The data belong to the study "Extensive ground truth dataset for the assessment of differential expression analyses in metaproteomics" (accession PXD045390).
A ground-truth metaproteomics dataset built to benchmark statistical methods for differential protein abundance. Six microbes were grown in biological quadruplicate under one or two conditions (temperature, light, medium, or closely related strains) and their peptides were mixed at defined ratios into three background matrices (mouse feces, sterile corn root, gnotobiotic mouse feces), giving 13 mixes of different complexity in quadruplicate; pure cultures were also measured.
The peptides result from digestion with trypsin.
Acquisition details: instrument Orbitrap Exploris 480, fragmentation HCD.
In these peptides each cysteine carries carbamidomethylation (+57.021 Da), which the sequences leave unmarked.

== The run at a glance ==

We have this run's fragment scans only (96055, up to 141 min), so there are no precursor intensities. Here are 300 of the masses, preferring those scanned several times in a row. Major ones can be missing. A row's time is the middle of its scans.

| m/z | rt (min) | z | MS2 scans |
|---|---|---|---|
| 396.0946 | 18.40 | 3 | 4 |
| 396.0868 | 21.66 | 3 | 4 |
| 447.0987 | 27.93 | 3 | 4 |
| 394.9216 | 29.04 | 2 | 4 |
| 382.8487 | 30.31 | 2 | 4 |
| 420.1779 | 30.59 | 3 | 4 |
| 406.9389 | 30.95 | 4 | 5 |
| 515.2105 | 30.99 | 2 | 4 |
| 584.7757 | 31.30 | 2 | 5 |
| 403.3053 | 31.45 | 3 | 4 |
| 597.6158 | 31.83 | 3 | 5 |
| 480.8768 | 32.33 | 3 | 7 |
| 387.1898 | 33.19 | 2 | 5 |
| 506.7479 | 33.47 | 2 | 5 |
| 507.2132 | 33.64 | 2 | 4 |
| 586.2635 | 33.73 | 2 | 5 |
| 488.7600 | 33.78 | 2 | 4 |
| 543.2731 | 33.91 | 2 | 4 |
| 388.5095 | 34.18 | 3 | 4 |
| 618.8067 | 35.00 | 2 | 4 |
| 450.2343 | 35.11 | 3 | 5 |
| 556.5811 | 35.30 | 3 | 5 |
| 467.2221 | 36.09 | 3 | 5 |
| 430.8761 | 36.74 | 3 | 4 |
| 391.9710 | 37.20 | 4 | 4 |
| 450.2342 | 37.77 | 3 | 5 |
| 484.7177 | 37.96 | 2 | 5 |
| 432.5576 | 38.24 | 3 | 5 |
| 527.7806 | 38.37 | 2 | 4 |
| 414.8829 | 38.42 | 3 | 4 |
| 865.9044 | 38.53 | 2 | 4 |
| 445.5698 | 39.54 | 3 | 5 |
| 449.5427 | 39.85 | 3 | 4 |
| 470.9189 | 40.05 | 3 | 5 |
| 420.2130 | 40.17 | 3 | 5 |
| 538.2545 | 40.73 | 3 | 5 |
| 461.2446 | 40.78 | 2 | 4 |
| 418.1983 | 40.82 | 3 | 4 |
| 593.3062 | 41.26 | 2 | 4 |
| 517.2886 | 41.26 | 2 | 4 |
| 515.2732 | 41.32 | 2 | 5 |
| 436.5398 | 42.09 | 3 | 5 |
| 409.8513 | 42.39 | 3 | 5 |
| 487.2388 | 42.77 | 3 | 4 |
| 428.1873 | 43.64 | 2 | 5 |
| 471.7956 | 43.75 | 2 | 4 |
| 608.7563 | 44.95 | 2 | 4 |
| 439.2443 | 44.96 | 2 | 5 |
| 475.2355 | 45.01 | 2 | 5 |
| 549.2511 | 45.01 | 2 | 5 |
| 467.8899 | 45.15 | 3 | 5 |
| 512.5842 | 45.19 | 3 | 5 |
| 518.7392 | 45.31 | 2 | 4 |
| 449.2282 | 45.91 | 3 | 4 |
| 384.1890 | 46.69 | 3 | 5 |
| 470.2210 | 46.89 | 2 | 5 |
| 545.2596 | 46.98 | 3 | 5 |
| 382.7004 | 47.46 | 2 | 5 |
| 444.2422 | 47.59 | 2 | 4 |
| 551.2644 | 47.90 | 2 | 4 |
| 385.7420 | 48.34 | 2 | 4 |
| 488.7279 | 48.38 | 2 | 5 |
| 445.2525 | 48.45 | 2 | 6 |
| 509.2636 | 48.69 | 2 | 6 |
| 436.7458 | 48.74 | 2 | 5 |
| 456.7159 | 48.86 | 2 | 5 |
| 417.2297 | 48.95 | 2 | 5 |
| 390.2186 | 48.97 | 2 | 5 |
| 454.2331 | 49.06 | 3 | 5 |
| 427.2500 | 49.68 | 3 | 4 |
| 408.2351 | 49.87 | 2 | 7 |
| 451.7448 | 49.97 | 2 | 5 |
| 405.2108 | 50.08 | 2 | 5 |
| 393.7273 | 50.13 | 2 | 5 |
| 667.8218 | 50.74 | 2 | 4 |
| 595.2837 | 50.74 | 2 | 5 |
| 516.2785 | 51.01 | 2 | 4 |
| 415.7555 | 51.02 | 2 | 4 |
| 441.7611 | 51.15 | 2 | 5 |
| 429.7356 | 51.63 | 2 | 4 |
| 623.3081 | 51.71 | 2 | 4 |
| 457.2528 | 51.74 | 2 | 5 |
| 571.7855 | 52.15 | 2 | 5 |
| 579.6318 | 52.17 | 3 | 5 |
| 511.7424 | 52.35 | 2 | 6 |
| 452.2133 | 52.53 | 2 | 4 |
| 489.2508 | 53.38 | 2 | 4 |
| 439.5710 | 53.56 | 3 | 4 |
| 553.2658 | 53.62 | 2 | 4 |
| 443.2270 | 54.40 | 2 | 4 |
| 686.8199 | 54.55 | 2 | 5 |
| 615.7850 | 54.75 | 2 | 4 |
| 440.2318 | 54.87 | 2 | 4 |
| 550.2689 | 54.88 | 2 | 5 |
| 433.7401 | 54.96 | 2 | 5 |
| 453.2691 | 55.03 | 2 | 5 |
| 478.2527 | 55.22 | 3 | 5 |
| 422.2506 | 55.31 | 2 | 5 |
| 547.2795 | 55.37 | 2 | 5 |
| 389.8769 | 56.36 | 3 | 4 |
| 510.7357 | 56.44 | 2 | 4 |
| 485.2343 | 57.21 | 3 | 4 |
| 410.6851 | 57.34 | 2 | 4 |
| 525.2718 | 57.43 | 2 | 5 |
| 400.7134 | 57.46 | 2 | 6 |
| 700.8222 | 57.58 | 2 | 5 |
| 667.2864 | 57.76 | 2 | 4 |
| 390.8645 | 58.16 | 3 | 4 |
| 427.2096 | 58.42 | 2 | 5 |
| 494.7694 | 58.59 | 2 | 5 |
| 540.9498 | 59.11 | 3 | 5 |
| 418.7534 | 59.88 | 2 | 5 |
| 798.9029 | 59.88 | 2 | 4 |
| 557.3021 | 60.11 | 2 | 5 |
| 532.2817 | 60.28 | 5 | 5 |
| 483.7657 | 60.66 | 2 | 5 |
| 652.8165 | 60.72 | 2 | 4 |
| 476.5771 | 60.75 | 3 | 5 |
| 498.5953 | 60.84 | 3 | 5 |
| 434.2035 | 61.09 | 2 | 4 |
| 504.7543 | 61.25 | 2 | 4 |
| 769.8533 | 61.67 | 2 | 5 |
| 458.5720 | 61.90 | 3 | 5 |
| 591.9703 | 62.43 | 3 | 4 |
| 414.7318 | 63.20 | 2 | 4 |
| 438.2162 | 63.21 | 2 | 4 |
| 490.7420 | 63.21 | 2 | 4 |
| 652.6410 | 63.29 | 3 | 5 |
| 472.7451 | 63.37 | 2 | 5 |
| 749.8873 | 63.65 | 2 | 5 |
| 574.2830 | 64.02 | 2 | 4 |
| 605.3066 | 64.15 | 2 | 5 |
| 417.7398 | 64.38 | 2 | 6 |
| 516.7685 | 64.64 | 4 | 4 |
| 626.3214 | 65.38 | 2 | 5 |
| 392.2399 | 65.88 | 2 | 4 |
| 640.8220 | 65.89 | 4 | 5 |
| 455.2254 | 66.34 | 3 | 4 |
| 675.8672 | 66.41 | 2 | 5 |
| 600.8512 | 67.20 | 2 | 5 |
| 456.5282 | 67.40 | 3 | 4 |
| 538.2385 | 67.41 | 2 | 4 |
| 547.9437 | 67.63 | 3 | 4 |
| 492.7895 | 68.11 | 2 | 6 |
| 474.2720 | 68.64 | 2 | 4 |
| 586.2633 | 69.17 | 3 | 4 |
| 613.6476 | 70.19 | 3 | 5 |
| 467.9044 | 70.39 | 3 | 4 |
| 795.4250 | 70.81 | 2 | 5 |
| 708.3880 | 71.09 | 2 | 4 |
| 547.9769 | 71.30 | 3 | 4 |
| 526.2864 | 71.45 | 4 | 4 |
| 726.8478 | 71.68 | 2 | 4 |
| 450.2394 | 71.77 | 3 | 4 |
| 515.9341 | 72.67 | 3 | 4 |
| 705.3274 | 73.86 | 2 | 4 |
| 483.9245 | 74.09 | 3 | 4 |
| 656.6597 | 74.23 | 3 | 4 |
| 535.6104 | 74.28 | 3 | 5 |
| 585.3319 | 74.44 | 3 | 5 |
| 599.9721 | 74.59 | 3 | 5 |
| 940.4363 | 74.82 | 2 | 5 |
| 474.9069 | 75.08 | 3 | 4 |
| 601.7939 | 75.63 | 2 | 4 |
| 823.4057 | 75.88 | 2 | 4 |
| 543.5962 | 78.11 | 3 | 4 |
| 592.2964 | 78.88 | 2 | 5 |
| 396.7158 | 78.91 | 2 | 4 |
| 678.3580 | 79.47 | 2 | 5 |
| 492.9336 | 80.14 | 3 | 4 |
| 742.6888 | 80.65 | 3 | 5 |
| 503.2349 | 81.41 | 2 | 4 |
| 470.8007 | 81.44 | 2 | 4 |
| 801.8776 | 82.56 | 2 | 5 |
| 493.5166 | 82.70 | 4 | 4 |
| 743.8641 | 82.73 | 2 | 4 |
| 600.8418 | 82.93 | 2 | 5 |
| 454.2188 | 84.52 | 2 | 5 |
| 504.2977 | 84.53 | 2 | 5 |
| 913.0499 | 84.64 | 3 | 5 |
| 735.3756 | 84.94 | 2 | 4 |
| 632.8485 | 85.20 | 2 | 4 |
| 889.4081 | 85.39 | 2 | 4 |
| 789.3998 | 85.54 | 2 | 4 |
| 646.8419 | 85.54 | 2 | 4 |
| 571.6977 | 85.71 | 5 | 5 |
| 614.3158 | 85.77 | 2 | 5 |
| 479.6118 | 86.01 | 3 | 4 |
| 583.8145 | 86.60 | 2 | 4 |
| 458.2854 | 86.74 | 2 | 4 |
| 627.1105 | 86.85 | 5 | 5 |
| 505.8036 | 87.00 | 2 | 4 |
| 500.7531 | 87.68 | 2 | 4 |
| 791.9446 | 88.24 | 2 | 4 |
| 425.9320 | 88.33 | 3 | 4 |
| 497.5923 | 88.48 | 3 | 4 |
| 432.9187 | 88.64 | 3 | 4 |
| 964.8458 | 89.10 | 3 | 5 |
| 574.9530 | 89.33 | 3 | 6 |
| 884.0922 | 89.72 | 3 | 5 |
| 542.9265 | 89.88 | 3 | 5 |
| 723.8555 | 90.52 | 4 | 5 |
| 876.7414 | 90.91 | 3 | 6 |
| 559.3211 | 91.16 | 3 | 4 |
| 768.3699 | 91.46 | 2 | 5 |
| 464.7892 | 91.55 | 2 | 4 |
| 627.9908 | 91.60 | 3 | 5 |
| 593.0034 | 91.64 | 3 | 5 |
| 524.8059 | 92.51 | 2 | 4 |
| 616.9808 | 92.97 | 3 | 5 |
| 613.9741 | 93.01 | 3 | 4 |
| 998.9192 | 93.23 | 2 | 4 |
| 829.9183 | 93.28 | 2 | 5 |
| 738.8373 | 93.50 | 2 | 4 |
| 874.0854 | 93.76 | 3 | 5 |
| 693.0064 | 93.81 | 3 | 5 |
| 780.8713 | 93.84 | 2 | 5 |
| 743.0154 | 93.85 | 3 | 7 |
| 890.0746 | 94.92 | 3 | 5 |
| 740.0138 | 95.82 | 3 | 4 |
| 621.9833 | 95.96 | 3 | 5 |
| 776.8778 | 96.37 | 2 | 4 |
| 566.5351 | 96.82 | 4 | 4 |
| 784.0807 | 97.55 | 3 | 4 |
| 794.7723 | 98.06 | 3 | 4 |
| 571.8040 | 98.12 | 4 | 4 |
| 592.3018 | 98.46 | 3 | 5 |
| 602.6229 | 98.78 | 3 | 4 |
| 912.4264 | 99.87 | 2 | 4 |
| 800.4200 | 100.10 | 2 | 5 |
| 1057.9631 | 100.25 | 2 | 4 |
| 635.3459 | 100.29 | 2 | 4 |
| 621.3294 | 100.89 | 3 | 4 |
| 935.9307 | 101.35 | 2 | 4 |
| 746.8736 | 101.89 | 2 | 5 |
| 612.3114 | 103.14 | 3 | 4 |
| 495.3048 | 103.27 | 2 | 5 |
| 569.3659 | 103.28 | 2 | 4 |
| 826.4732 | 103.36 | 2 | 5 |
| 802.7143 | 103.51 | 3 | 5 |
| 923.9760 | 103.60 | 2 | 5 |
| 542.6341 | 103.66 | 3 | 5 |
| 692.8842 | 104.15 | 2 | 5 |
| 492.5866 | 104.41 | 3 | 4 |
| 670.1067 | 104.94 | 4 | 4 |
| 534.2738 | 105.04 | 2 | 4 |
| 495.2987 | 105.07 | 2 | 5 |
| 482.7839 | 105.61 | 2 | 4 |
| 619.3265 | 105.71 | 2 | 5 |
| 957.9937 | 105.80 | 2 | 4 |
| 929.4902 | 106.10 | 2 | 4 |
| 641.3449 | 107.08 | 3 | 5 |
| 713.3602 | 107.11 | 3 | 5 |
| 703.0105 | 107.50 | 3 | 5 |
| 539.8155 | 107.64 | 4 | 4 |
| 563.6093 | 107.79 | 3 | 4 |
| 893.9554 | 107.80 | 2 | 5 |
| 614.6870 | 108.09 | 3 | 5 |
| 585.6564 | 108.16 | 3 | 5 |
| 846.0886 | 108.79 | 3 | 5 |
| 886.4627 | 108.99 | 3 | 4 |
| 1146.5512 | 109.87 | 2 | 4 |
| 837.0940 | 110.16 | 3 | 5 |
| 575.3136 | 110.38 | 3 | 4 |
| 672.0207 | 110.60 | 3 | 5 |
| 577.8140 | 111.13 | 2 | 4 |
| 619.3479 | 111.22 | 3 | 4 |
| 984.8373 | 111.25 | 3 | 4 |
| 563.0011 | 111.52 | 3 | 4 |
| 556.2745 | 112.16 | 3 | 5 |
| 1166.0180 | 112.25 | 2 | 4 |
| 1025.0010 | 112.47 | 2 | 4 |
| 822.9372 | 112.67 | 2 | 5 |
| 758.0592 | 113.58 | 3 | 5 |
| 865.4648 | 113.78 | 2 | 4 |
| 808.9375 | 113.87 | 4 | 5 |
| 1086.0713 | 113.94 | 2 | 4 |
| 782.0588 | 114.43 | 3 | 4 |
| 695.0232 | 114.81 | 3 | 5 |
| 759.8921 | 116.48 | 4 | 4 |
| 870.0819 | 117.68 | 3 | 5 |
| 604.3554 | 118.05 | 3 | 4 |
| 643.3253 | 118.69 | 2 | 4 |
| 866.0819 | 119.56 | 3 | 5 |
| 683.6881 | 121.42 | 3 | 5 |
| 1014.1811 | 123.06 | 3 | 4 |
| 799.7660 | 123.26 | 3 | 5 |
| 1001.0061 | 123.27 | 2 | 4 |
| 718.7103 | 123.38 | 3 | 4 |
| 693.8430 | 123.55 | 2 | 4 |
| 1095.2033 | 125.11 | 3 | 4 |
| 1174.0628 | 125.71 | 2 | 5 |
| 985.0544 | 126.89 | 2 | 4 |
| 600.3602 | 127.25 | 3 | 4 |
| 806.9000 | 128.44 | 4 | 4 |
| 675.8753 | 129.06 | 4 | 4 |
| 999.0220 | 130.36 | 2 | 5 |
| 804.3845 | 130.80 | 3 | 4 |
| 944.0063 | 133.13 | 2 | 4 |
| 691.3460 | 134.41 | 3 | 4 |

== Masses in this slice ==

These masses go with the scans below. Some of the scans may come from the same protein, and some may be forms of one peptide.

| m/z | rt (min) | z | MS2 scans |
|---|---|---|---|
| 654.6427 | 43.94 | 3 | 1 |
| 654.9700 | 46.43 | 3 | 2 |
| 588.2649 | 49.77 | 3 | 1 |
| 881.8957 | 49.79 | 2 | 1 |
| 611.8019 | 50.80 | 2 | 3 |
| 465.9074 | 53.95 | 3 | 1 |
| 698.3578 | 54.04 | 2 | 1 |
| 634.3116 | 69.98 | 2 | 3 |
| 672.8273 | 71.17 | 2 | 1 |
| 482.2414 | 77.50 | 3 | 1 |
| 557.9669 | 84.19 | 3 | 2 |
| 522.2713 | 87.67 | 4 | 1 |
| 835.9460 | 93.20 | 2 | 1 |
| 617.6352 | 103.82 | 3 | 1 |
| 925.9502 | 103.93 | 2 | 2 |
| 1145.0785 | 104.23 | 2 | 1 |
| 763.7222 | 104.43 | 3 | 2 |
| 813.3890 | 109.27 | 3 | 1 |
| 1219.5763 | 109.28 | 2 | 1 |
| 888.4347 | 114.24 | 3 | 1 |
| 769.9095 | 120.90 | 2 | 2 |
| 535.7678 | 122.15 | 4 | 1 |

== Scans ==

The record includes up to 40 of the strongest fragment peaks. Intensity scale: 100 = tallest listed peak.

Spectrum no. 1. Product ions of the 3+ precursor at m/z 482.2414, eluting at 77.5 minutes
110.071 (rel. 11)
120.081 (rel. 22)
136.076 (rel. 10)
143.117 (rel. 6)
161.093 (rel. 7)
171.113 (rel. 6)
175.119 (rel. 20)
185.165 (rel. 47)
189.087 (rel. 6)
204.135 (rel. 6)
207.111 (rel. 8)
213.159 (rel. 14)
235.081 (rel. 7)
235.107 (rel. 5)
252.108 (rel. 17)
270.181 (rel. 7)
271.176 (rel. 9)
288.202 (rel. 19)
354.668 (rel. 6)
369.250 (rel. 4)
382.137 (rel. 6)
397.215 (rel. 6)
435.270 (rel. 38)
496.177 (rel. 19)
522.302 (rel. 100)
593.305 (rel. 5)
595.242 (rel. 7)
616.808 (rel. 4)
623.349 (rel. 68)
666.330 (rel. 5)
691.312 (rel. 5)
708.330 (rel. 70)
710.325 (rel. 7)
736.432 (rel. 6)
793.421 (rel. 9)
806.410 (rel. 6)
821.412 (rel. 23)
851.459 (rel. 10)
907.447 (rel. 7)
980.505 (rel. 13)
Assignment: LGGFYTMLKDDGK
Estimated confidence: 90%
Source protein: Extracellular solute-binding protein (RL0639, Q1MLM0, Rhizobium johnstonii)
Identified fragments:
120.081 imm. F
136.076 imm. Y
143.117 a2+
171.113 b2+
204.135 y2+
806.410 y7+
907.447 y8+

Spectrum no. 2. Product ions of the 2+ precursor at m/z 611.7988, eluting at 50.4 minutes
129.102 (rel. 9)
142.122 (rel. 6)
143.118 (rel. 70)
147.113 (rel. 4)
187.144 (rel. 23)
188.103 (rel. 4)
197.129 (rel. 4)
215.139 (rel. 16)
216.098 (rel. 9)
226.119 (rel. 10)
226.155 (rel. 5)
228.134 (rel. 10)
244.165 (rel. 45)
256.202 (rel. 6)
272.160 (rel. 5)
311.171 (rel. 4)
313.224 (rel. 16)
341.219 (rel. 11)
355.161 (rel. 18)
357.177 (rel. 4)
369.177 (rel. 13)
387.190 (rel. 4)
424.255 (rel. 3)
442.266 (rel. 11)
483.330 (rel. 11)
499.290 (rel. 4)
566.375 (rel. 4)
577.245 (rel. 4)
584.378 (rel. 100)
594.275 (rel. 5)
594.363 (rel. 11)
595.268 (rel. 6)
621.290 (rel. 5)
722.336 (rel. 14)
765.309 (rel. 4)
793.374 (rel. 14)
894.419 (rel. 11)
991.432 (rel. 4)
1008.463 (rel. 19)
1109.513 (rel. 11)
Assignment: ITNTATFDDPK
Estimated confidence: 99%
Source protein: Extracellular solute-binding protein (RL0639, Q1MLM0, Rhizobium johnstonii)
Identified fragments:
129.102 y1-H2O+
147.113 y1+
187.144 a2+
197.129 b2-H2O+
215.139 b2+
226.155 y2-H2O+
244.165 y2+
311.171 b3-H2O+
621.290 y5+
722.336 y6+
793.374 y7+
894.419 y8+
991.432 y9-NH3+
1008.463 y9+
1109.513 y10+

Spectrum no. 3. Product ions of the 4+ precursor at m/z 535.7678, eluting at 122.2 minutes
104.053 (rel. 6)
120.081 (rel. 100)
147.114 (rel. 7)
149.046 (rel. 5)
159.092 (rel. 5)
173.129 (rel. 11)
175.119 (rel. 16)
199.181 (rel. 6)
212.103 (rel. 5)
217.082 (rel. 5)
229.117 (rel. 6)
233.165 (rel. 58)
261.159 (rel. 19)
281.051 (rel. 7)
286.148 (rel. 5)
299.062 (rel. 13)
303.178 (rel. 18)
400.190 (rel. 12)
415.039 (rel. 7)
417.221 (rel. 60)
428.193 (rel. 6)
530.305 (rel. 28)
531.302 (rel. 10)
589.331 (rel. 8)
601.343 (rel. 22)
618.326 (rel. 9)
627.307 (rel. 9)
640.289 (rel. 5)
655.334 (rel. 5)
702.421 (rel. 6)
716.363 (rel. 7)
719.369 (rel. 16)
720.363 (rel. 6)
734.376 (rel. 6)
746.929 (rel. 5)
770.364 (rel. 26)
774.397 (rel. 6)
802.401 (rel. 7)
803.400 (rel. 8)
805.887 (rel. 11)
Assignment: none found

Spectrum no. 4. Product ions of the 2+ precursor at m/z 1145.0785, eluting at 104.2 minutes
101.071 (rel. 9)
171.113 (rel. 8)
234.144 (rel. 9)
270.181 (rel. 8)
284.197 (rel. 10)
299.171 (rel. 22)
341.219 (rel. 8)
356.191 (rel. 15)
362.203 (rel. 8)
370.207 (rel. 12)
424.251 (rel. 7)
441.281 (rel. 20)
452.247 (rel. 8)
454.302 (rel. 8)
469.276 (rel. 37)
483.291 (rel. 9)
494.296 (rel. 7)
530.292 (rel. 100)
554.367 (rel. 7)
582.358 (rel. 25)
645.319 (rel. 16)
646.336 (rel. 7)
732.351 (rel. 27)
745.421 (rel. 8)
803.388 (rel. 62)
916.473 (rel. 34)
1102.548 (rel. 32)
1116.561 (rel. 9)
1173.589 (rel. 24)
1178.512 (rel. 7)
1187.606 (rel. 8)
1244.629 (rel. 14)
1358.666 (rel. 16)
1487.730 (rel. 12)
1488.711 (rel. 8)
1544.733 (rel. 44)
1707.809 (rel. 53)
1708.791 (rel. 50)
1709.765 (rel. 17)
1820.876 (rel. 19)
Assignment: VAQGLIYGENAAWIASDPAQSK
Estimated confidence: 99%
Source protein: Extracellular solute-binding protein (RL0639, Q1MLM0, Rhizobium johnstonii)
Identified fragments:
101.071 imm. Q
171.113 b2+
234.144 y2+
284.197 internal GLI
299.171 b3+
356.191 b4+
362.203 y3+
370.207 internal AQGL
441.281 a5+
452.247 b5-NH3+
469.276 b5+
530.292 y5+
554.367 a6+
582.358 b6+
645.319 y6+
732.351 y7+
745.421 b7+
803.388 y8+
916.473 y9+
1102.548 y10+
1116.561 b11+
1173.589 y11+
1187.606 b12+
1244.629 y12+
1358.666 y13+
1544.733 y15+
1707.809 y16+
1820.876 y17+

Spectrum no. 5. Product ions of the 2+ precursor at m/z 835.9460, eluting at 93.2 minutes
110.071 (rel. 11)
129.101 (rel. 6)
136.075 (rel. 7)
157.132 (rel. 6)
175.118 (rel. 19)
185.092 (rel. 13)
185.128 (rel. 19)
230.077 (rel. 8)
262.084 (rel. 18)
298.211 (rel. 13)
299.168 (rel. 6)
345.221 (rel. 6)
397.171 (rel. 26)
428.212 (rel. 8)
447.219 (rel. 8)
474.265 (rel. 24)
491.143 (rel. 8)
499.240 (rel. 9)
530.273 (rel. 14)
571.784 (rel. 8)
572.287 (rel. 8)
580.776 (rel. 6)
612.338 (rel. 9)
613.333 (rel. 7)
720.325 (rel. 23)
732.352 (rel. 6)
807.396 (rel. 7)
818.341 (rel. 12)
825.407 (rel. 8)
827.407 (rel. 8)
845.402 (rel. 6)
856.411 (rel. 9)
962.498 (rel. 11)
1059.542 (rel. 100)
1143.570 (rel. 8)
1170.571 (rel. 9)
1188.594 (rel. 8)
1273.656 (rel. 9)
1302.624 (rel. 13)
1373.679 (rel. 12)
Assignment: IAIANEPPFTAVGADGK
Estimated confidence: 90%
Source protein: Substrate-binding component of ABC transporter (pRL120048, Q1M555, Rhizobium johnstonii)
Identified fragments:
129.101 y1-H2O+
157.132 a2+
185.128 b2+
298.211 b3+
299.168 internal IAN
428.212 internal IANE
447.219 y5+
530.273 y11++
612.338 b6+
613.333 internal PPFTAV
962.498 y10+
1059.542 y11+
1170.571 y12-H2O+
1188.594 y12+
1302.624 y13+
1373.679 y14+

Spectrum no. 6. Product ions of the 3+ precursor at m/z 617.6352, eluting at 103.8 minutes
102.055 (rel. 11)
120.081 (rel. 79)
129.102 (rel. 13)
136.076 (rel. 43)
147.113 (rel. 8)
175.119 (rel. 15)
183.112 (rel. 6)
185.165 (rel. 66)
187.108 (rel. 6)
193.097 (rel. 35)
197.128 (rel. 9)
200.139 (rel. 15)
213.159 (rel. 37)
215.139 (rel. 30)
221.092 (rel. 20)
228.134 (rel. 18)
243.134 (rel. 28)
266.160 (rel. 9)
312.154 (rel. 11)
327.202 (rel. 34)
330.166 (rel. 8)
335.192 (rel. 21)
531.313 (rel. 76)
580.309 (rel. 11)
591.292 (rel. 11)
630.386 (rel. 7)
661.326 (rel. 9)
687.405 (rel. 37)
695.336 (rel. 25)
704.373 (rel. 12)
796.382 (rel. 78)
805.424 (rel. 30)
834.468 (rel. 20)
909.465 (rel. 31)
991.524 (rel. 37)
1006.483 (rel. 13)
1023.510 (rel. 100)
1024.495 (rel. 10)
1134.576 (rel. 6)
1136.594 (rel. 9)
Assignment: GYIGYYDGGAFGVPVTSK
Estimated confidence: 90%
Source protein: Extracellular solute-binding protein (RL0639, Q1MLM0, Rhizobium johnstonii)
Identified fragments:
120.081 imm. F
129.102 y1-H2O+
136.076 imm. Y
147.113 y1+
193.097 a2+
221.092 b2+
266.160 y5++
335.192 y3+
531.313 y5+
630.386 y6+
687.405 y7+
834.468 y8+
1134.576 y12+
Another precursor seems to contribute: VLNLTDYLER, 2+, precursor 618.34. Ions: y1+ 175.119, b2+ 213.159, b3+ 327.202, y4+ 580.309, y5+ 695.336, y6+ 796.382, y7+ 909.465, y8+ 1023.510, y9+ 1136.594

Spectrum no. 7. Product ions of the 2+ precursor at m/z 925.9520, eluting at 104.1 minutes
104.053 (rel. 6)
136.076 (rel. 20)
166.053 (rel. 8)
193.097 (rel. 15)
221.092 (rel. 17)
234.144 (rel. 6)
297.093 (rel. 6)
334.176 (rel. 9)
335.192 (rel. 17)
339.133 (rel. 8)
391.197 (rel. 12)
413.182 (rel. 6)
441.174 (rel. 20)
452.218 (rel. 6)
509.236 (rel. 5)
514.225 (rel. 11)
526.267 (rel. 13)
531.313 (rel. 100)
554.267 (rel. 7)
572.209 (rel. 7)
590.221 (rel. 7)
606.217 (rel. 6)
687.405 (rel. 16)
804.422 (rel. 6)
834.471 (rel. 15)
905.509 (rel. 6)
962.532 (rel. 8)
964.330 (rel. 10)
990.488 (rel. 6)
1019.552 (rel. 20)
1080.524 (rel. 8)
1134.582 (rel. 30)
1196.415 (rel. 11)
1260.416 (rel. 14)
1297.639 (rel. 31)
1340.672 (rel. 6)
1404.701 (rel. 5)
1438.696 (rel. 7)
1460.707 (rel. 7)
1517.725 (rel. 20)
The same neutral mass as scan 6, in a different charge state and at about the same time. Recurring here: that scan's b2+, y3+, y5+, y7+, y8+ and y12+.
Assignment: GYIGYYDGGAFGVPVTSK
Estimated confidence: 99%
Source protein: Extracellular solute-binding protein (RL0639, Q1MLM0, Rhizobium johnstonii)
Identified fragments:
136.076 imm. Y
193.097 a2+
221.092 b2+
234.144 y2+
334.176 b3+
335.192 y3+
391.197 b4+
531.313 y5+
687.405 y7+
834.471 y8+
905.509 y9+
962.532 y10+
1019.552 y11+
1134.582 y12+
1297.639 y13+
1460.707 y14+
1517.725 y15+

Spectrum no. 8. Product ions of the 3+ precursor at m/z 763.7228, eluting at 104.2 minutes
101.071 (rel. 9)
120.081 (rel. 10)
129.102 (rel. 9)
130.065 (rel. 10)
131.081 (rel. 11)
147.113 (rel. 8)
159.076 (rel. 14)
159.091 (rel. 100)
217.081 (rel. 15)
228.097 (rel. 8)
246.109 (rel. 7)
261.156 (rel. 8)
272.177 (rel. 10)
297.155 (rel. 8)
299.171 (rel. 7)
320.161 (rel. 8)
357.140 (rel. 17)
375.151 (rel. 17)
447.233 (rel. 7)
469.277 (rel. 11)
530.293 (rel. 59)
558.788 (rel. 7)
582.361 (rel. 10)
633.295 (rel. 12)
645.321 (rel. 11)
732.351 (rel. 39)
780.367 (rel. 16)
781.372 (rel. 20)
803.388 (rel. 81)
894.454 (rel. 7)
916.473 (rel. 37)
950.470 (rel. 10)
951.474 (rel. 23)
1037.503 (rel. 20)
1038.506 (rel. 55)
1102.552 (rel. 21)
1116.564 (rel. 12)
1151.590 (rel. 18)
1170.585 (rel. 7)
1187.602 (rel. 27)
Same neutral mass as scan 4, in a different charge state and at about the same time. Recurring here: scan 4's b11+, b12+, y5+, y6+, y7+, y8+, y9+ and y10+.
Assignment: VAQGLIYGENAAWIASDPAQSK
Estimated confidence: 99%
Source protein: Extracellular solute-binding protein (RL0639, Q1MLM0, Rhizobium johnstonii)
Identified fragments:
101.071 imm. Q
129.102 y1-H2O+
147.113 y1+
159.091 imm. W
297.155 internal PAQ
299.171 b3+
469.277 b5+
530.293 y5+
582.361 b6+
645.321 y6+
732.351 y7+
803.388 y8+
916.473 y9+
1102.552 y10+
1116.564 b11+
1170.585 b12-NH3+
1187.602 b12+
Another precursor seems to contribute: SASEISGIFGEWNK, 2+, precursor 762.87. Ions: b2+ 159.076, b3+ 246.109, y2+ 261.156, b4+ 375.151, y3+ 447.233, y5+ 633.295, y6+ 780.367, y8+ 950.470, y9+ 1037.503

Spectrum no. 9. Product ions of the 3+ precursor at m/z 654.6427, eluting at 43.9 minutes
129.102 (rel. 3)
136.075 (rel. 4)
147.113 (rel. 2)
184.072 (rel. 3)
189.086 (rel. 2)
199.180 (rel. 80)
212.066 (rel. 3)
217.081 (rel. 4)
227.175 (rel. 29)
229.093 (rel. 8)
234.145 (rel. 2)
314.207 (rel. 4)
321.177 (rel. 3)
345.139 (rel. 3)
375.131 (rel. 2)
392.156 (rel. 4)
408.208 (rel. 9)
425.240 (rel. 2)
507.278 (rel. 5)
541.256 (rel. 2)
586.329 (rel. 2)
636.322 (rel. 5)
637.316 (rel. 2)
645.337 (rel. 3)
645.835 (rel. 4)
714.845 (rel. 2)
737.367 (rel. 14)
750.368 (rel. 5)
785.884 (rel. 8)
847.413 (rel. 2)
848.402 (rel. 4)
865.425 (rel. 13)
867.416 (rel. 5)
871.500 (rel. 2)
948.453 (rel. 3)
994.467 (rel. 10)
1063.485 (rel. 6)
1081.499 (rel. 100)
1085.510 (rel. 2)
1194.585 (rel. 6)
Assignment: NNYAATIEHGGAMNGDKAK
Estimated confidence: 90%
Source protein: Extracellular solute-binding protein (RL0639, Q1MLM0, Rhizobium johnstonii)
Identified fragments:
129.102 y1-H2O+
136.075 imm. Y
147.113 y1+
212.066 b2-NH3+
229.093 b2+
375.131 b3-NH3+
392.156 b3+
714.845 y14++
750.368 y15++
785.884 y16++
867.416 y17++
948.453 y10+
1085.510 y11+
Another precursor seems to contribute: IISEQTEVSSSK, 2+, precursor 654.34. Ions: b2+ 227.175, y2+ 234.145, b3+ 314.207, y3+ 321.177, y4+ 408.208, y5+ 507.278, y6+ 636.322, y7+ 737.367, y8+ 865.425, y9+ 994.467, y10+ 1081.499, y11+ 1194.585

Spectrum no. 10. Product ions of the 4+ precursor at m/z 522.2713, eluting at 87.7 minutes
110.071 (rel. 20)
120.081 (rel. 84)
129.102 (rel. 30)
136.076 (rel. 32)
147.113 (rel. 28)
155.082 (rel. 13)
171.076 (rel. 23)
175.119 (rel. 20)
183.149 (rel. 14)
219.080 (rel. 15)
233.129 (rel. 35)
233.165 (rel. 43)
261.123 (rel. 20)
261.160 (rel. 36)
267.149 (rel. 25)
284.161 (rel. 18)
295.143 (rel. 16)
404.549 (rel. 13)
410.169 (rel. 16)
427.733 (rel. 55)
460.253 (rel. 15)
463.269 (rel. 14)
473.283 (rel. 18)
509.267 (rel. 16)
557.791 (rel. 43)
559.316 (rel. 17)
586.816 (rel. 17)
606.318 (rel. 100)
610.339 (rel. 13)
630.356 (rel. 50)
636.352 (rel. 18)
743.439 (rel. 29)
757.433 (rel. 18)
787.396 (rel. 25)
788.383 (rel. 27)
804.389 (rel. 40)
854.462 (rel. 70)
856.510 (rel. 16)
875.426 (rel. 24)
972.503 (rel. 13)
Assignment: DDGKLFAGAPPYPFHAQVR
Estimated confidence: 90%
Source protein: Extracellular solute-binding protein (RL0639, Q1MLM0, Rhizobium johnstonii)
Identified fragments:
110.071 imm. H
120.081 imm. F
136.076 imm. Y
175.119 y1+
233.129 internal PY-CO
233.165 internal LF-CO
261.123 internal PY
261.160 internal LF
404.549 y10+++
427.733 y7++
473.283 y4+
509.267 y8++
557.791 y9++
606.318 y10++
610.339 y5+
804.389 b8+
854.462 y7+
875.426 b9+

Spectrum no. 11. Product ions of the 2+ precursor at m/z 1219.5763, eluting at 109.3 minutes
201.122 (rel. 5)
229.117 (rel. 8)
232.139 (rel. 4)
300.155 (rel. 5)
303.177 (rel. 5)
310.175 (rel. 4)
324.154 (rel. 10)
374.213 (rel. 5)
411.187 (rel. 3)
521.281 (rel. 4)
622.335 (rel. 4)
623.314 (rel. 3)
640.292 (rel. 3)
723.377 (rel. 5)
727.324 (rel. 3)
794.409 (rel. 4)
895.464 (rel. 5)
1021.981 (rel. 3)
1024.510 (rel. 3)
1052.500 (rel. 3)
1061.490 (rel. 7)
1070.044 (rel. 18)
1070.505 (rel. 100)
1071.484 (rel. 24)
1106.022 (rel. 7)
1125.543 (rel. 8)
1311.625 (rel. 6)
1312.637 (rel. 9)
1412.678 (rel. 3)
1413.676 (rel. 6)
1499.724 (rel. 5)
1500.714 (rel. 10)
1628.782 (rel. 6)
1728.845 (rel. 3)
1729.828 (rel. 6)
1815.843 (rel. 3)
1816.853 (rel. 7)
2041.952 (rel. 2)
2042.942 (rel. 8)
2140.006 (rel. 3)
Assignment: DIAPPESTQSTWTETATTFAAGR
Estimated confidence: 99%
Source protein: Extracellular solute-binding protein (RL0639, Q1MLM0, Rhizobium johnstonii)
Identified fragments:
201.122 a2+
229.117 b2+
232.139 y2+
300.155 b3+
303.177 y3+
324.154 internal PPE
374.213 y4+
411.187 internal PPES
521.281 y5+
622.335 y6+
623.314 b6+
640.292 internal PPESTQ
723.377 y7+
794.409 y8+
895.464 y9+
1024.510 y10+
1061.490 y20-NH3++
1125.543 y11+
1311.625 y12+
1312.637 y12+ iso1
1412.678 y13+
1499.724 y14+
1728.845 y16+
1815.843 y17+
1816.853 b17+
2041.952 y19+

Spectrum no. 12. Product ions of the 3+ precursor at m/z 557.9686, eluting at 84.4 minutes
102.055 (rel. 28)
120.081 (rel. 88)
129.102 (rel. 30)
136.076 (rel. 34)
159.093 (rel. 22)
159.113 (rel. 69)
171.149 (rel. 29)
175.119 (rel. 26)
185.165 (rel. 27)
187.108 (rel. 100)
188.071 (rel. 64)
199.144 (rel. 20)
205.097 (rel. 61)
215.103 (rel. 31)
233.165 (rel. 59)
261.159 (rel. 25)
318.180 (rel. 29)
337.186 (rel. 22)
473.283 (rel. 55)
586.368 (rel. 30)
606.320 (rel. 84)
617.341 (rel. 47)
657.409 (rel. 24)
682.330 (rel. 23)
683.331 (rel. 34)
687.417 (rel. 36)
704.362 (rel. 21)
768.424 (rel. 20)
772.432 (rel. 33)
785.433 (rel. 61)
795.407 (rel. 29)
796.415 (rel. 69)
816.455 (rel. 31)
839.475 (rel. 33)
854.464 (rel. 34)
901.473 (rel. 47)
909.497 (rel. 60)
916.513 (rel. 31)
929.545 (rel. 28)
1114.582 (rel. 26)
Assignment: LFAGAPPYPFHAQVR with an M+1 precursor
Estimated confidence: 90%
Source protein: Extracellular solute-binding protein (RL0639, Q1MLM0, Rhizobium johnstonii)
Identified fragments:
120.081 imm. F
136.076 imm. Y
175.119 y1+
233.165 a2+
261.159 b2+
473.283 y4+
606.320 y10++
854.464 y7+
1114.582 y9+

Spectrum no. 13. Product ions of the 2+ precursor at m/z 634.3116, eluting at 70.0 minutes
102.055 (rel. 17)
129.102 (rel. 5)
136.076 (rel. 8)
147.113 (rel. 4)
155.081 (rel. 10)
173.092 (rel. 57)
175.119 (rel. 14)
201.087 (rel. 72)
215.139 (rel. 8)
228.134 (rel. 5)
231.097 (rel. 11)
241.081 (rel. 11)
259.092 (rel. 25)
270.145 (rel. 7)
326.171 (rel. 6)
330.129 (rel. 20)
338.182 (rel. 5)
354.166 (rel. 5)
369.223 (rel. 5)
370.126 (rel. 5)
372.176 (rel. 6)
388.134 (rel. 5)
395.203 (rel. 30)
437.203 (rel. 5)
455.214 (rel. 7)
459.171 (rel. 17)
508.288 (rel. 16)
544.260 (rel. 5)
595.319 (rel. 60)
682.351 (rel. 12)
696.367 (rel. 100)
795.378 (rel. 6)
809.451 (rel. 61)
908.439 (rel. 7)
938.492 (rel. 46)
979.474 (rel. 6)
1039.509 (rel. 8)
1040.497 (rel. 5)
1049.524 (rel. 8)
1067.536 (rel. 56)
Assignment: AEEELTSLGYR
Estimated confidence: 99%
Source protein: Extracellular solute-binding protein (RL0639, Q1MLM0, Rhizobium johnstonii)
Identified fragments:
102.055 imm. E
136.076 imm. Y
173.092 a2+
175.119 y1+
201.087 b2+
215.139 internal LT
231.097 internal EE-CO
241.081 internal EE-H2O
259.092 internal EE
330.129 b3+
338.182 y2+
354.166 internal EEL-H2O
370.126 internal EEE-H2O
372.176 internal EEL
388.134 internal EEE
395.203 y3+
459.171 b4+
508.288 y4+
595.319 y5+
696.367 y6+
809.451 y7+
938.492 y8+
1049.524 y9-H2O+
1067.536 y9+

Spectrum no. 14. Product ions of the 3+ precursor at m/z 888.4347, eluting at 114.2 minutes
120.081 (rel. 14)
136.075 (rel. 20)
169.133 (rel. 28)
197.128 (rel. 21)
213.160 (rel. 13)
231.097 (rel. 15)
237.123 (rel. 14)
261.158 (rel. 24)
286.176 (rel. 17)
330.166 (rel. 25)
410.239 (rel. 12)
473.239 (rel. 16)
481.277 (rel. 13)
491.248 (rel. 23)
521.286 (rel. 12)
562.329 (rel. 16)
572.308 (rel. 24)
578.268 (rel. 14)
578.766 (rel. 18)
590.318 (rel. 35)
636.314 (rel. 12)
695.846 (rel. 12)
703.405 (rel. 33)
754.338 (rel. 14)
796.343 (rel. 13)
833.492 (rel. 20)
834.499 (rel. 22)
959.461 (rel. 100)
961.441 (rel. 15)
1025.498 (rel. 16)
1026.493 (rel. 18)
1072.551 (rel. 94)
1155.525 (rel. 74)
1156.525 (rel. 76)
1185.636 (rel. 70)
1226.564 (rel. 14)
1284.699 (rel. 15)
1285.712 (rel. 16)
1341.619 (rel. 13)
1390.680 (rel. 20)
Assignment: ANDPNLETVAPVVNAPVYCDGAAFR with an M+3 precursor
Estimated confidence: 85%
Also possible: something unlisted, 15%
Source protein: Substrate-binding component of ABC transporter (pRL120048, Q1M555, Rhizobium johnstonii)
Identified fragments:
120.081 imm. F
136.075 imm. Y
521.286 y5+
578.268 y10++
578.766 y10++ iso1
636.314 y6+
754.338 b7+
796.343 y7+
1025.498 b10+
1026.493 b10+ iso1
1155.525 y10+
1156.525 y10+ iso1
1226.564 y11+

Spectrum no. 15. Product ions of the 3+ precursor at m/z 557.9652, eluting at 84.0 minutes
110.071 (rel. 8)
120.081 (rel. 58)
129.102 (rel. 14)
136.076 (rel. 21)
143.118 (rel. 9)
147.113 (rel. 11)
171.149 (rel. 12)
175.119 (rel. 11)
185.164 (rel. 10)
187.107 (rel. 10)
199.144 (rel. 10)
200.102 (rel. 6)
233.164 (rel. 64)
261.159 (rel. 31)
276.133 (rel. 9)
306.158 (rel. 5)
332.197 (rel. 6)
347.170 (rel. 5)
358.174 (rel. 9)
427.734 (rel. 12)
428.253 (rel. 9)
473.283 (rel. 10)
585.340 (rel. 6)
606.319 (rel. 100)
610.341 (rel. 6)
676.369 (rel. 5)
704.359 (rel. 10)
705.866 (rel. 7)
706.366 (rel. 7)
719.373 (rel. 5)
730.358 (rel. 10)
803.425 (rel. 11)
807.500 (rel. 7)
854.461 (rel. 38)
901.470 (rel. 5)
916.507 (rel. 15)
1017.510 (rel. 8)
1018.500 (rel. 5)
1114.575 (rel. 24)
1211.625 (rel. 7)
Assignment: LFAGAPPYPFHAQVR with an M+1 precursor
Estimated confidence: 99%
Source protein: Extracellular solute-binding protein (RL0639, Q1MLM0, Rhizobium johnstonii)
Identified fragments:
110.071 imm. H
120.081 imm. F
136.076 imm. Y
175.119 y1+
200.102 internal AQ
233.164 a2+
261.159 b2+
276.133 internal FAG
332.197 b3+
347.170 internal FAGA
358.174 internal PPY
427.734 y7++
473.283 y4+
606.319 y10++
610.341 y5+
705.866 y13++
706.366 y13++ iso1
854.461 y7+
1114.575 y9+
1211.625 y10+

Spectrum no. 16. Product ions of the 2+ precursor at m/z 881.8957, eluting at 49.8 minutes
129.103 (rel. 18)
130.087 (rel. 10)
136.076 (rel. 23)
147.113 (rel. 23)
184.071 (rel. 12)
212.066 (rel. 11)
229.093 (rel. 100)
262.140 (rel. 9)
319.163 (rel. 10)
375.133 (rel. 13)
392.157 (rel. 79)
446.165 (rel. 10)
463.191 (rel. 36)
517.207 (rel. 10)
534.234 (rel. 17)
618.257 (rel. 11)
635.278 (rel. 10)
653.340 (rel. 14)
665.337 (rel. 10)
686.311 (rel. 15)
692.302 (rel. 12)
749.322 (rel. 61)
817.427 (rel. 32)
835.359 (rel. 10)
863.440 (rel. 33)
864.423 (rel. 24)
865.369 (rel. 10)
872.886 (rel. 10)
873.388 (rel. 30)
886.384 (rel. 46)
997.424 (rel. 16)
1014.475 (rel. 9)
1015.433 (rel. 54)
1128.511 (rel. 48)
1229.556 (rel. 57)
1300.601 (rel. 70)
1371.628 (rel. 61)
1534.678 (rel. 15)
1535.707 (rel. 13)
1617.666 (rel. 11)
Against scan 9, the neutral mass is about 199.13 Da lighter. Shared peaks include scan 9's b2+, b3+ and y1+. Moved by the same mass, divided by the ion's charge: scan 9's y10+ to 749.322 (y8+ here), y11+ to 886.384 (y9+ here), y16++ to 686.311 (y14++ here).
Assignment: NNYAATIEHGGAMNGDK
Estimated confidence: 99%
Source protein: Extracellular solute-binding protein (RL0639, Q1MLM0, Rhizobium johnstonii)
Identified fragments:
129.103 y1-H2O+
130.087 y1-NH3+
136.076 imm. Y
147.113 y1+
212.066 b2-NH3+
229.093 b2+
262.140 y2+
319.163 y3+
375.133 b3-NH3+
392.157 b3+
446.165 b4-NH3+
463.191 b4+
517.207 b5-NH3+
534.234 b5+
618.257 b6-NH3+
635.278 b6+
686.311 y14++
692.302 y7+
749.322 y8+
872.886 p-H2O++
873.388 p-NH3++
886.384 y9+
997.424 b9-NH3+
1014.475 b9+
1015.433 y10+
1128.511 b11+
1229.556 y12+
1300.601 y13+
1371.628 y14+
1534.678 y15+

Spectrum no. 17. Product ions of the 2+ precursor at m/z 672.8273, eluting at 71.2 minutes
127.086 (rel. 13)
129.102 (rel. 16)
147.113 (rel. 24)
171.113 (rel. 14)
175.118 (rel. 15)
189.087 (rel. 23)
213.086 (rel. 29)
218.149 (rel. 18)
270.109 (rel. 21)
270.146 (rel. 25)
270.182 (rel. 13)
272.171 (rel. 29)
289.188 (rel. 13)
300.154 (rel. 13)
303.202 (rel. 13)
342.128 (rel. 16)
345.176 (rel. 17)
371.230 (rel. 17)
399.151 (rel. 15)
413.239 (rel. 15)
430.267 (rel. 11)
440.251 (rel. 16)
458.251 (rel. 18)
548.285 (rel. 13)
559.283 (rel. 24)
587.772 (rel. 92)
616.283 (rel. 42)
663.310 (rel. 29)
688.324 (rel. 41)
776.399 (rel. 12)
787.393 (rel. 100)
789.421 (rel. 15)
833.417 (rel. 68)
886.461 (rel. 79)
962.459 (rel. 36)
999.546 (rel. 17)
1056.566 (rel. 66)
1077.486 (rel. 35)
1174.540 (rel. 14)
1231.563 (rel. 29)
Assignment: IGPDEGLDQMAAK
Estimated confidence: 99%
Source protein: Extracellular solute-binding protein (RL0639, Q1MLM0, Rhizobium johnstonii)
Identified fragments:
129.102 y1-H2O+
147.113 y1+
171.113 b2+
218.149 y2+
270.109 internal GPD
289.188 y3+
300.154 internal EGL
342.128 internal PDE
399.151 internal GPDE
548.285 y5+
587.772 y11++
616.283 y12++
663.310 y6+
776.399 y7+
833.417 y8+
962.459 y9+
1077.486 y10+
1174.540 y11+
1231.563 y12+

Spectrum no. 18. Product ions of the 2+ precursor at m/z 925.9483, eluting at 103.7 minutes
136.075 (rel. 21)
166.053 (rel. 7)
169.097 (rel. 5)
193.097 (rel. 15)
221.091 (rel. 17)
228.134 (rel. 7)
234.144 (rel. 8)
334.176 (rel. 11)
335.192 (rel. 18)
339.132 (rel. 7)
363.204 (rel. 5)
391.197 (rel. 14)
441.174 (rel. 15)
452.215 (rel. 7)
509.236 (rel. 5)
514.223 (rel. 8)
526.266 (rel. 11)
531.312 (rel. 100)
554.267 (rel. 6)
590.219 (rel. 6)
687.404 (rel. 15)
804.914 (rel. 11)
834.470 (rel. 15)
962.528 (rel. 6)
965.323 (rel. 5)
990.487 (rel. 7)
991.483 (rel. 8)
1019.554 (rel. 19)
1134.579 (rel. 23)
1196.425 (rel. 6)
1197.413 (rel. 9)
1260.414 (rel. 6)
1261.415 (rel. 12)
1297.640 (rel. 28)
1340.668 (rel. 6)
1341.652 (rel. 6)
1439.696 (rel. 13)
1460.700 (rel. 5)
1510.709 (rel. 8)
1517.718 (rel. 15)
The same neutral mass as scan 6, at another charge and at about the same time. Recurring here: scan 6's b2+, y3+, y5+, y7+, y8+ and y12+.
Assignment: GYIGYYDGGAFGVPVTSK
Estimated confidence: 99%
Source protein: Extracellular solute-binding protein (RL0639, Q1MLM0, Rhizobium johnstonii)
Identified fragments:
136.075 imm. Y
193.097 a2+
221.091 b2+
234.144 y2+
334.176 b3+
335.192 y3+
363.204 a4+
391.197 b4+
531.312 y5+
687.404 y7+
834.470 y8+
962.528 y10+
1019.554 y11+
1134.579 y12+
1297.640 y13+
1460.700 y14+
1517.718 y15+

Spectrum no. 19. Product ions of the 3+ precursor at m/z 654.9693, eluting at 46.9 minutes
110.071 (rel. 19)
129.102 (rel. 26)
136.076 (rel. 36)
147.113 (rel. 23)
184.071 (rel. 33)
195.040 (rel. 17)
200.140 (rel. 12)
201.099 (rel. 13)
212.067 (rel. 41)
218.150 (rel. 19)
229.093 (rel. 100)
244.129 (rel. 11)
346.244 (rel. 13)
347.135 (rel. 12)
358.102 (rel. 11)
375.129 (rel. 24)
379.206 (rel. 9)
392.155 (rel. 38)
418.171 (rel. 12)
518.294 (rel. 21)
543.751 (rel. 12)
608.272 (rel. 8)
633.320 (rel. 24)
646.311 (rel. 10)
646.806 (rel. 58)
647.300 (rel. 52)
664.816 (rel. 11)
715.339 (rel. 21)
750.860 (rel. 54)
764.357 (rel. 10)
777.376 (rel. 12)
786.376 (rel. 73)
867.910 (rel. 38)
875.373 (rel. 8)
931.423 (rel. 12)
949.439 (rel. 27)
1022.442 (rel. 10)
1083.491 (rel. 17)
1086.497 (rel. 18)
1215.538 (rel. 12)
Compared with scan 9, this peptide measures about 0.98 Da heavier. The peaks in common include that scan's b2+, b3+ and y1+. Moved by the same mass, divided by the ion's charge: scan 9's y10+ to 949.439, y11+ to 1086.497, y14++ to 715.339, y15++ to 750.860, y16++ to 786.376.
Assignment: NNYAATIEHGGAMN(+0.98)GDKAK
Estimated confidence: 99%
Source protein: Extracellular solute-binding protein (RL0639, Q1MLM0, Rhizobium johnstonii)
Identified fragments:
110.071 imm. H
129.102 y1-H2O+
136.076 imm. Y
147.113 y1+
200.140 y2-H2O+
201.099 a2+
212.067 b2-NH3+
218.150 y2+
229.093 b2+
244.129 internal DK
346.244 y3+
375.129 b3-NH3+
392.155 b3+
518.294 y5+
543.751 y11++
608.272 y12++
633.320 y6+
664.816 y13++
715.339 y14++
750.860 y15++
764.357 y7+
777.376 y16-H2O++
786.376 y16++
867.910 y17++
931.423 y10-H2O+
949.439 y10+
1086.497 y11+
1215.538 y12+

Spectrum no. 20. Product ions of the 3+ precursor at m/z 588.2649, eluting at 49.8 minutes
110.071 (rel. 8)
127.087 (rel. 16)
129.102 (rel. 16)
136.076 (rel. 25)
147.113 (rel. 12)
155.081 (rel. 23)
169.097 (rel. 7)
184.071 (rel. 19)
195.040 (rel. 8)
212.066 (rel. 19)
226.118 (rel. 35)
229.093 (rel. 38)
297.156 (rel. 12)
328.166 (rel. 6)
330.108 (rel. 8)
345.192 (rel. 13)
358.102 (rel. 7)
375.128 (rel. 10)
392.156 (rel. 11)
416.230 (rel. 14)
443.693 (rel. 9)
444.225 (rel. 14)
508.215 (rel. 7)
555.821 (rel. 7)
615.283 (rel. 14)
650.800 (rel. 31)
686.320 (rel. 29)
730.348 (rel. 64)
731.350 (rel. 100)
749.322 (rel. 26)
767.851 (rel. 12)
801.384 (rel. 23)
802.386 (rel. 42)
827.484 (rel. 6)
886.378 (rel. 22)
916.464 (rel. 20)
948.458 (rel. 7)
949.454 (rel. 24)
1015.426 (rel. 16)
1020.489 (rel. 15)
The same neutral mass as scan 16, in a different charge state and at about the same time. Shared peaks include that scan's b2+, b3+, y1+, y8+, y9+, y10+ and y14++.
Assignment: NNYAATIEHGGAMNGDK
Estimated confidence: 99%
Source protein: Extracellular solute-binding protein (RL0639, Q1MLM0, Rhizobium johnstonii)
Identified fragments:
110.071 imm. H
129.102 y1-H2O+
136.076 imm. Y
147.113 y1+
212.066 b2-NH3+
229.093 b2+
375.128 b3-NH3+
392.156 b3+
443.693 y9++
508.215 y10++
615.283 y12++
650.800 y13++
686.320 y14++
730.348 b7-H2O+
749.322 y8+
767.851 y15++
886.378 y9+
1015.426 y10+
Another precursor seems to contribute: GPAFAPANDASR, 2+, precursor 587.29. Ions: b2+ 155.081, b3+ 226.118, b5+ 444.225, y8+ 801.384, y9+ 948.458

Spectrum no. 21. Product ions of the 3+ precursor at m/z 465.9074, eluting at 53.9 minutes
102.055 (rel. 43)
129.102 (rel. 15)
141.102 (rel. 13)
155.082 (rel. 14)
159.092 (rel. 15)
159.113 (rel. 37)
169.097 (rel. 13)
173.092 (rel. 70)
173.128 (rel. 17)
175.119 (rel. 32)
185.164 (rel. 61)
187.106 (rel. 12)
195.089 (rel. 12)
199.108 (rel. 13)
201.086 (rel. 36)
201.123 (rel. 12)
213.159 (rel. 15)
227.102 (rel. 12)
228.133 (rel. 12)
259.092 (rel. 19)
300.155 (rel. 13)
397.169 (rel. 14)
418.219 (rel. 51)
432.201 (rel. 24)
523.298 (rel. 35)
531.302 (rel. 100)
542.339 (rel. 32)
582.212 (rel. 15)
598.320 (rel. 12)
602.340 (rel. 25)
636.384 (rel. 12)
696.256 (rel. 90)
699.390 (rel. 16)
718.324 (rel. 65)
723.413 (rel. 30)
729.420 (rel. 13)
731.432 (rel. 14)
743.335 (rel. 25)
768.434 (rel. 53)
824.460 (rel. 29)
Compared with scan 13, this peptide measures about 128.09 Da heavier. Recurring here: scan 13's b2+. Shifted by that mass: that scan's y3+ to 523.298 (y4+ here), y4+ to 636.384 (y5+ here), y5+ to 723.413 (y6+ here), y6+ to 824.460 (y7+ here).
Assignment: AEEELTSLGYRK
Estimated confidence: 90%
Source protein: Extracellular solute-binding protein (RL0639, Q1MLM0, Rhizobium johnstonii)
Identified fragments:
102.055 imm. E
129.102 y1-H2O+
173.092 a2+
201.086 b2+
523.298 y4+
598.320 y10++
636.384 y5+
723.413 y6+
824.460 y7+
Another precursor seems to contribute: GHEEENPALGWR, 3+, precursor 465.55. Ions: y1+ 175.119, b2+ 195.089, y3+ 418.219, y4+ 531.302, b5+ 582.212, y5+ 602.340, b6+ 696.256, y6+ 699.390

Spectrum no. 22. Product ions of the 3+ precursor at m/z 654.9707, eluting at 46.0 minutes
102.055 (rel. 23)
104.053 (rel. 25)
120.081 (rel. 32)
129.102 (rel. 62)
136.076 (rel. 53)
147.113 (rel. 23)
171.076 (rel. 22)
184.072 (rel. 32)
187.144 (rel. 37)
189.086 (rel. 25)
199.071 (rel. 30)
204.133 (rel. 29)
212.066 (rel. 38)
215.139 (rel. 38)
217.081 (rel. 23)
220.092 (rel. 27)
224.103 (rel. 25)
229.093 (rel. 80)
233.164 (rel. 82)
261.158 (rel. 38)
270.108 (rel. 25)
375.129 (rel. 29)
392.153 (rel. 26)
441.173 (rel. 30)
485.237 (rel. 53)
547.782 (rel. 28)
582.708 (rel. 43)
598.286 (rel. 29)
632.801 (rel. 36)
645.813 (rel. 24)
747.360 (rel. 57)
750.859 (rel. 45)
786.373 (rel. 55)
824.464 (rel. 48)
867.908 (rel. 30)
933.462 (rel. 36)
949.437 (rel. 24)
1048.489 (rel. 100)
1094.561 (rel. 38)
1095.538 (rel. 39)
Same precursor as scan 19. The peaks in common include that scan's b2+, b3+, y1+, y10+, y15++, y16++ and y17++.
Assignment: NNYAATIEHGGAMN(+0.98)GDKAK
Estimated confidence: 65%
Also possible: something unlisted, 35%
Source protein: Extracellular solute-binding protein (RL0639, Q1MLM0, Rhizobium johnstonii), if the peptide is right
Identified fragments:
102.055 imm. E
104.053 imm. M
129.102 y1-H2O+
136.076 imm. Y
147.113 y1+
212.066 b2-NH3+
229.093 b2+
375.129 b3-NH3+
392.153 b3+
750.859 y15++
786.373 y16++
867.908 y17++
949.437 y10+

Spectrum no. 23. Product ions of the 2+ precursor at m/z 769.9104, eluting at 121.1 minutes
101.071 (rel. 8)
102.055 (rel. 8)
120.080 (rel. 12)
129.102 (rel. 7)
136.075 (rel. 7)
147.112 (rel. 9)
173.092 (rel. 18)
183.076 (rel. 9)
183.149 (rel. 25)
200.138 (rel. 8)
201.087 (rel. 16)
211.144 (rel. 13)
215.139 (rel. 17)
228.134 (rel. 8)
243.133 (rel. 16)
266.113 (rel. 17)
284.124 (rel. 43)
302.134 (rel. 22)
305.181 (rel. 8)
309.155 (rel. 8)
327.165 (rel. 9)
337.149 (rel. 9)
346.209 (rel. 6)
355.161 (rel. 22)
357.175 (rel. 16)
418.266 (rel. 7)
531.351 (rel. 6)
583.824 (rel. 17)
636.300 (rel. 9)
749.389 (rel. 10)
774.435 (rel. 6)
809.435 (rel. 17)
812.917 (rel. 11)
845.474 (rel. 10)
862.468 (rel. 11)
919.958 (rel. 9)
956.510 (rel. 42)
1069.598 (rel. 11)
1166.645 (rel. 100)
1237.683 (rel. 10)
Assignment: EATAPIFYDILTGK
Estimated confidence: 99%
Source protein: Extracellular solute-binding protein (RL0639, Q1MLM0, Rhizobium johnstonii)
Identified fragments:
102.055 a1+
120.080 imm. F
129.102 y1-H2O+
136.075 imm. Y
147.112 y1+
173.092 a2+
183.076 b2-H2O+
183.149 internal PI-CO
201.087 b2+
211.144 internal PI
215.139 internal LT
284.124 b3-H2O+
302.134 b3+
305.181 y3+
355.161 b4-H2O+
418.266 y4+
531.351 y5+
583.824 y10++
636.300 internal PIFYD
749.389 internal PIFYDI
809.435 y7+
956.510 y8+
1069.598 y9+
1166.645 y10+
1237.683 y11+

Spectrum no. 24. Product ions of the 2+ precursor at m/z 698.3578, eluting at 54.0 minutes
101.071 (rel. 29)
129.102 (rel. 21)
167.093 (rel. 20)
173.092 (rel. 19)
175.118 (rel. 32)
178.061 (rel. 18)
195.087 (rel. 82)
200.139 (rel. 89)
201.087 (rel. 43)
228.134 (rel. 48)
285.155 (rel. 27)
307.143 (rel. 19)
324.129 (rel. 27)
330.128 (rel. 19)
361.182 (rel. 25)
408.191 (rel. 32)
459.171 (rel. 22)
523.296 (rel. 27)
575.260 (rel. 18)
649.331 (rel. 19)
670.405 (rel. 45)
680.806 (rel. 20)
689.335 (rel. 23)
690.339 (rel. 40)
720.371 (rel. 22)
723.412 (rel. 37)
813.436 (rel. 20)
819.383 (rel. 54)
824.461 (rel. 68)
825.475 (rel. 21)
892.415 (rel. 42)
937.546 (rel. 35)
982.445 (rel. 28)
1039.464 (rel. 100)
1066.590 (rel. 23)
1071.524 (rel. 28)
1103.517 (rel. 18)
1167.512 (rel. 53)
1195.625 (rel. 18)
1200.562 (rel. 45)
The same neutral mass as scan 21, in a different charge state and at about the same time. The peaks in common include that scan's b2+, y4+, y6+ and y7+.
Assignment: AEEELTSLGYRK
Estimated confidence: 99%
Source protein: Extracellular solute-binding protein (RL0639, Q1MLM0, Rhizobium johnstonii)
Identified fragments:
129.102 y1-H2O+
173.092 a2+
201.087 b2+
330.128 b3+
459.171 b4+
523.296 y4+
723.412 y6+
824.461 y7+
937.546 y8+
1066.590 y9+
1195.625 y10+
Another precursor seems to contribute: NLGAM(+15.99)GDAGAITCK, 2+, precursor 697.82. Ions: b2+ 228.134, b3+ 285.155, y2+ 307.143, y3+ 408.191, y6+ 649.331, y7+ 720.371, y9+ 892.415, y12+ 1167.512

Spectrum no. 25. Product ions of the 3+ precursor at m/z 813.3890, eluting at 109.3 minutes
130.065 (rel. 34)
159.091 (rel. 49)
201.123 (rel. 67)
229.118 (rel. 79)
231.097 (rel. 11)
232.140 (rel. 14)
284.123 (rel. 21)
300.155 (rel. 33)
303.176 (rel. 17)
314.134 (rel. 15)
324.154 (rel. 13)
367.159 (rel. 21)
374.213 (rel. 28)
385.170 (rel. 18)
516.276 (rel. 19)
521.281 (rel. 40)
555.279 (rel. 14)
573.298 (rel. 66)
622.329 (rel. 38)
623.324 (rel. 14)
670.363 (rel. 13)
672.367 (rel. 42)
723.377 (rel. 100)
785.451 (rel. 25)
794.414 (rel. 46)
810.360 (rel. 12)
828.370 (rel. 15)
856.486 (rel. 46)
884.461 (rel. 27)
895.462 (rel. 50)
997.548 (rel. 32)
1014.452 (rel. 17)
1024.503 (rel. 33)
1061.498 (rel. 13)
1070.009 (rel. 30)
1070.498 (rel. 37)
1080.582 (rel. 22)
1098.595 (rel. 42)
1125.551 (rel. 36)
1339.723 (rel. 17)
Same neutral mass as scan 11, at another charge and at about the same time. The peaks in common include scan 11's y4+, y5+, y6+, y7+, y8+, y9+, y10+ and y11+.
Assignment: DIAPPESTQSTWTETATTFAAGR
Estimated confidence: 99%
Source protein: Extracellular solute-binding protein (RL0639, Q1MLM0, Rhizobium johnstonii)
Identified fragments:
159.091 imm. W
201.123 a2+
229.118 b2+
231.097 internal TE
232.140 y2+
300.155 b3+
303.176 y3+
314.134 internal PES
324.154 internal PPE
374.213 y4+
521.281 y5+
622.329 y6+
723.377 y7+
794.414 y8+
895.462 y9+
1024.503 y10+
1070.009 y20++
1125.551 y11+

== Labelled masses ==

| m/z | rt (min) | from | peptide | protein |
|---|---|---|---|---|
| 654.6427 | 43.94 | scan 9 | NNYAATIEHGGAMNGDKAK | Extracellular solute-binding protein (Q1MLM0) |
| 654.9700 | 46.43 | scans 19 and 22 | NNYAATIEHGGAMN(+0.98)GDKAK | Extracellular solute-binding protein (Q1MLM0) |
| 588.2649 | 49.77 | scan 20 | NNYAATIEHGGAMNGDK | Extracellular solute-binding protein (Q1MLM0) |
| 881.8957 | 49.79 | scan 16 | NNYAATIEHGGAMNGDK | Extracellular solute-binding protein (Q1MLM0) |
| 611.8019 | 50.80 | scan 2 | ITNTATFDDPK | Extracellular solute-binding protein (Q1MLM0) |
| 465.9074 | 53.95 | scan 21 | AEEELTSLGYRK | Extracellular solute-binding protein (Q1MLM0) |
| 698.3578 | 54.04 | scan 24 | AEEELTSLGYRK | Extracellular solute-binding protein (Q1MLM0) |
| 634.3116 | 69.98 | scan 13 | AEEELTSLGYR | Extracellular solute-binding protein (Q1MLM0) |
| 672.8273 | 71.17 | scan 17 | IGPDEGLDQMAAK | Extracellular solute-binding protein (Q1MLM0) |
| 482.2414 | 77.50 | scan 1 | LGGFYTMLKDDGK | Extracellular solute-binding protein (Q1MLM0) |
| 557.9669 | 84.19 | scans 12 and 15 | LFAGAPPYPFHAQVR with an M+1 precursor | Extracellular solute-binding protein (Q1MLM0) |
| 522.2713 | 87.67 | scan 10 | DDGKLFAGAPPYPFHAQVR | Extracellular solute-binding protein (Q1MLM0) |
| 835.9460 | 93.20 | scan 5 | IAIANEPPFTAVGADGK | Substrate-binding component of ABC transporter (Q1M555) |
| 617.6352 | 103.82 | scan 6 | GYIGYYDGGAFGVPVTSK | Extracellular solute-binding protein (Q1MLM0) |
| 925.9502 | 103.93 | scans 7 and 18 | GYIGYYDGGAFGVPVTSK | Extracellular solute-binding protein (Q1MLM0) |
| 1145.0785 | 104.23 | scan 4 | VAQGLIYGENAAWIASDPAQSK | Extracellular solute-binding protein (Q1MLM0) |
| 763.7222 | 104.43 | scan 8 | VAQGLIYGENAAWIASDPAQSK | Extracellular solute-binding protein (Q1MLM0) |
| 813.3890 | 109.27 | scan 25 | DIAPPESTQSTWTETATTFAAGR | Extracellular solute-binding protein (Q1MLM0) |
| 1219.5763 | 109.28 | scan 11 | DIAPPESTQSTWTETATTFAAGR | Extracellular solute-binding protein (Q1MLM0) |
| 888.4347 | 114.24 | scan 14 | ANDPNLETVAPVVNAPVYCDGAAFR with an M+3 precursor | Substrate-binding component of ABC transporter (Q1M555) |
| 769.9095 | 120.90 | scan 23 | EATAPIFYDILTGK | Extracellular solute-binding protein (Q1MLM0) |
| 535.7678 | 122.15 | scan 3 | unlabelled | - |

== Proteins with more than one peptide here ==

- Scans 1, 2, 4, 6, 7, 8, 9, 10, 11, 12, 13, 15, 16, 17, 18, 19, 20, 21, 23, 24 and 25: 13 peptides of Extracellular solute-binding protein (RL0639, Q1MLM0, Rhizobium johnstonii). These scans cover residues 255-273, 284-328, 353-370, 398-408 and 416-482 of its 482 residues. Scan 22 may belong here too.
- Scans 5 and 14: 2 peptides of Substrate-binding component of ABC transporter (pRL120048, Q1M555, Rhizobium johnstonii). These scans cover residues 41-57 and 208-232 of its 282 residues.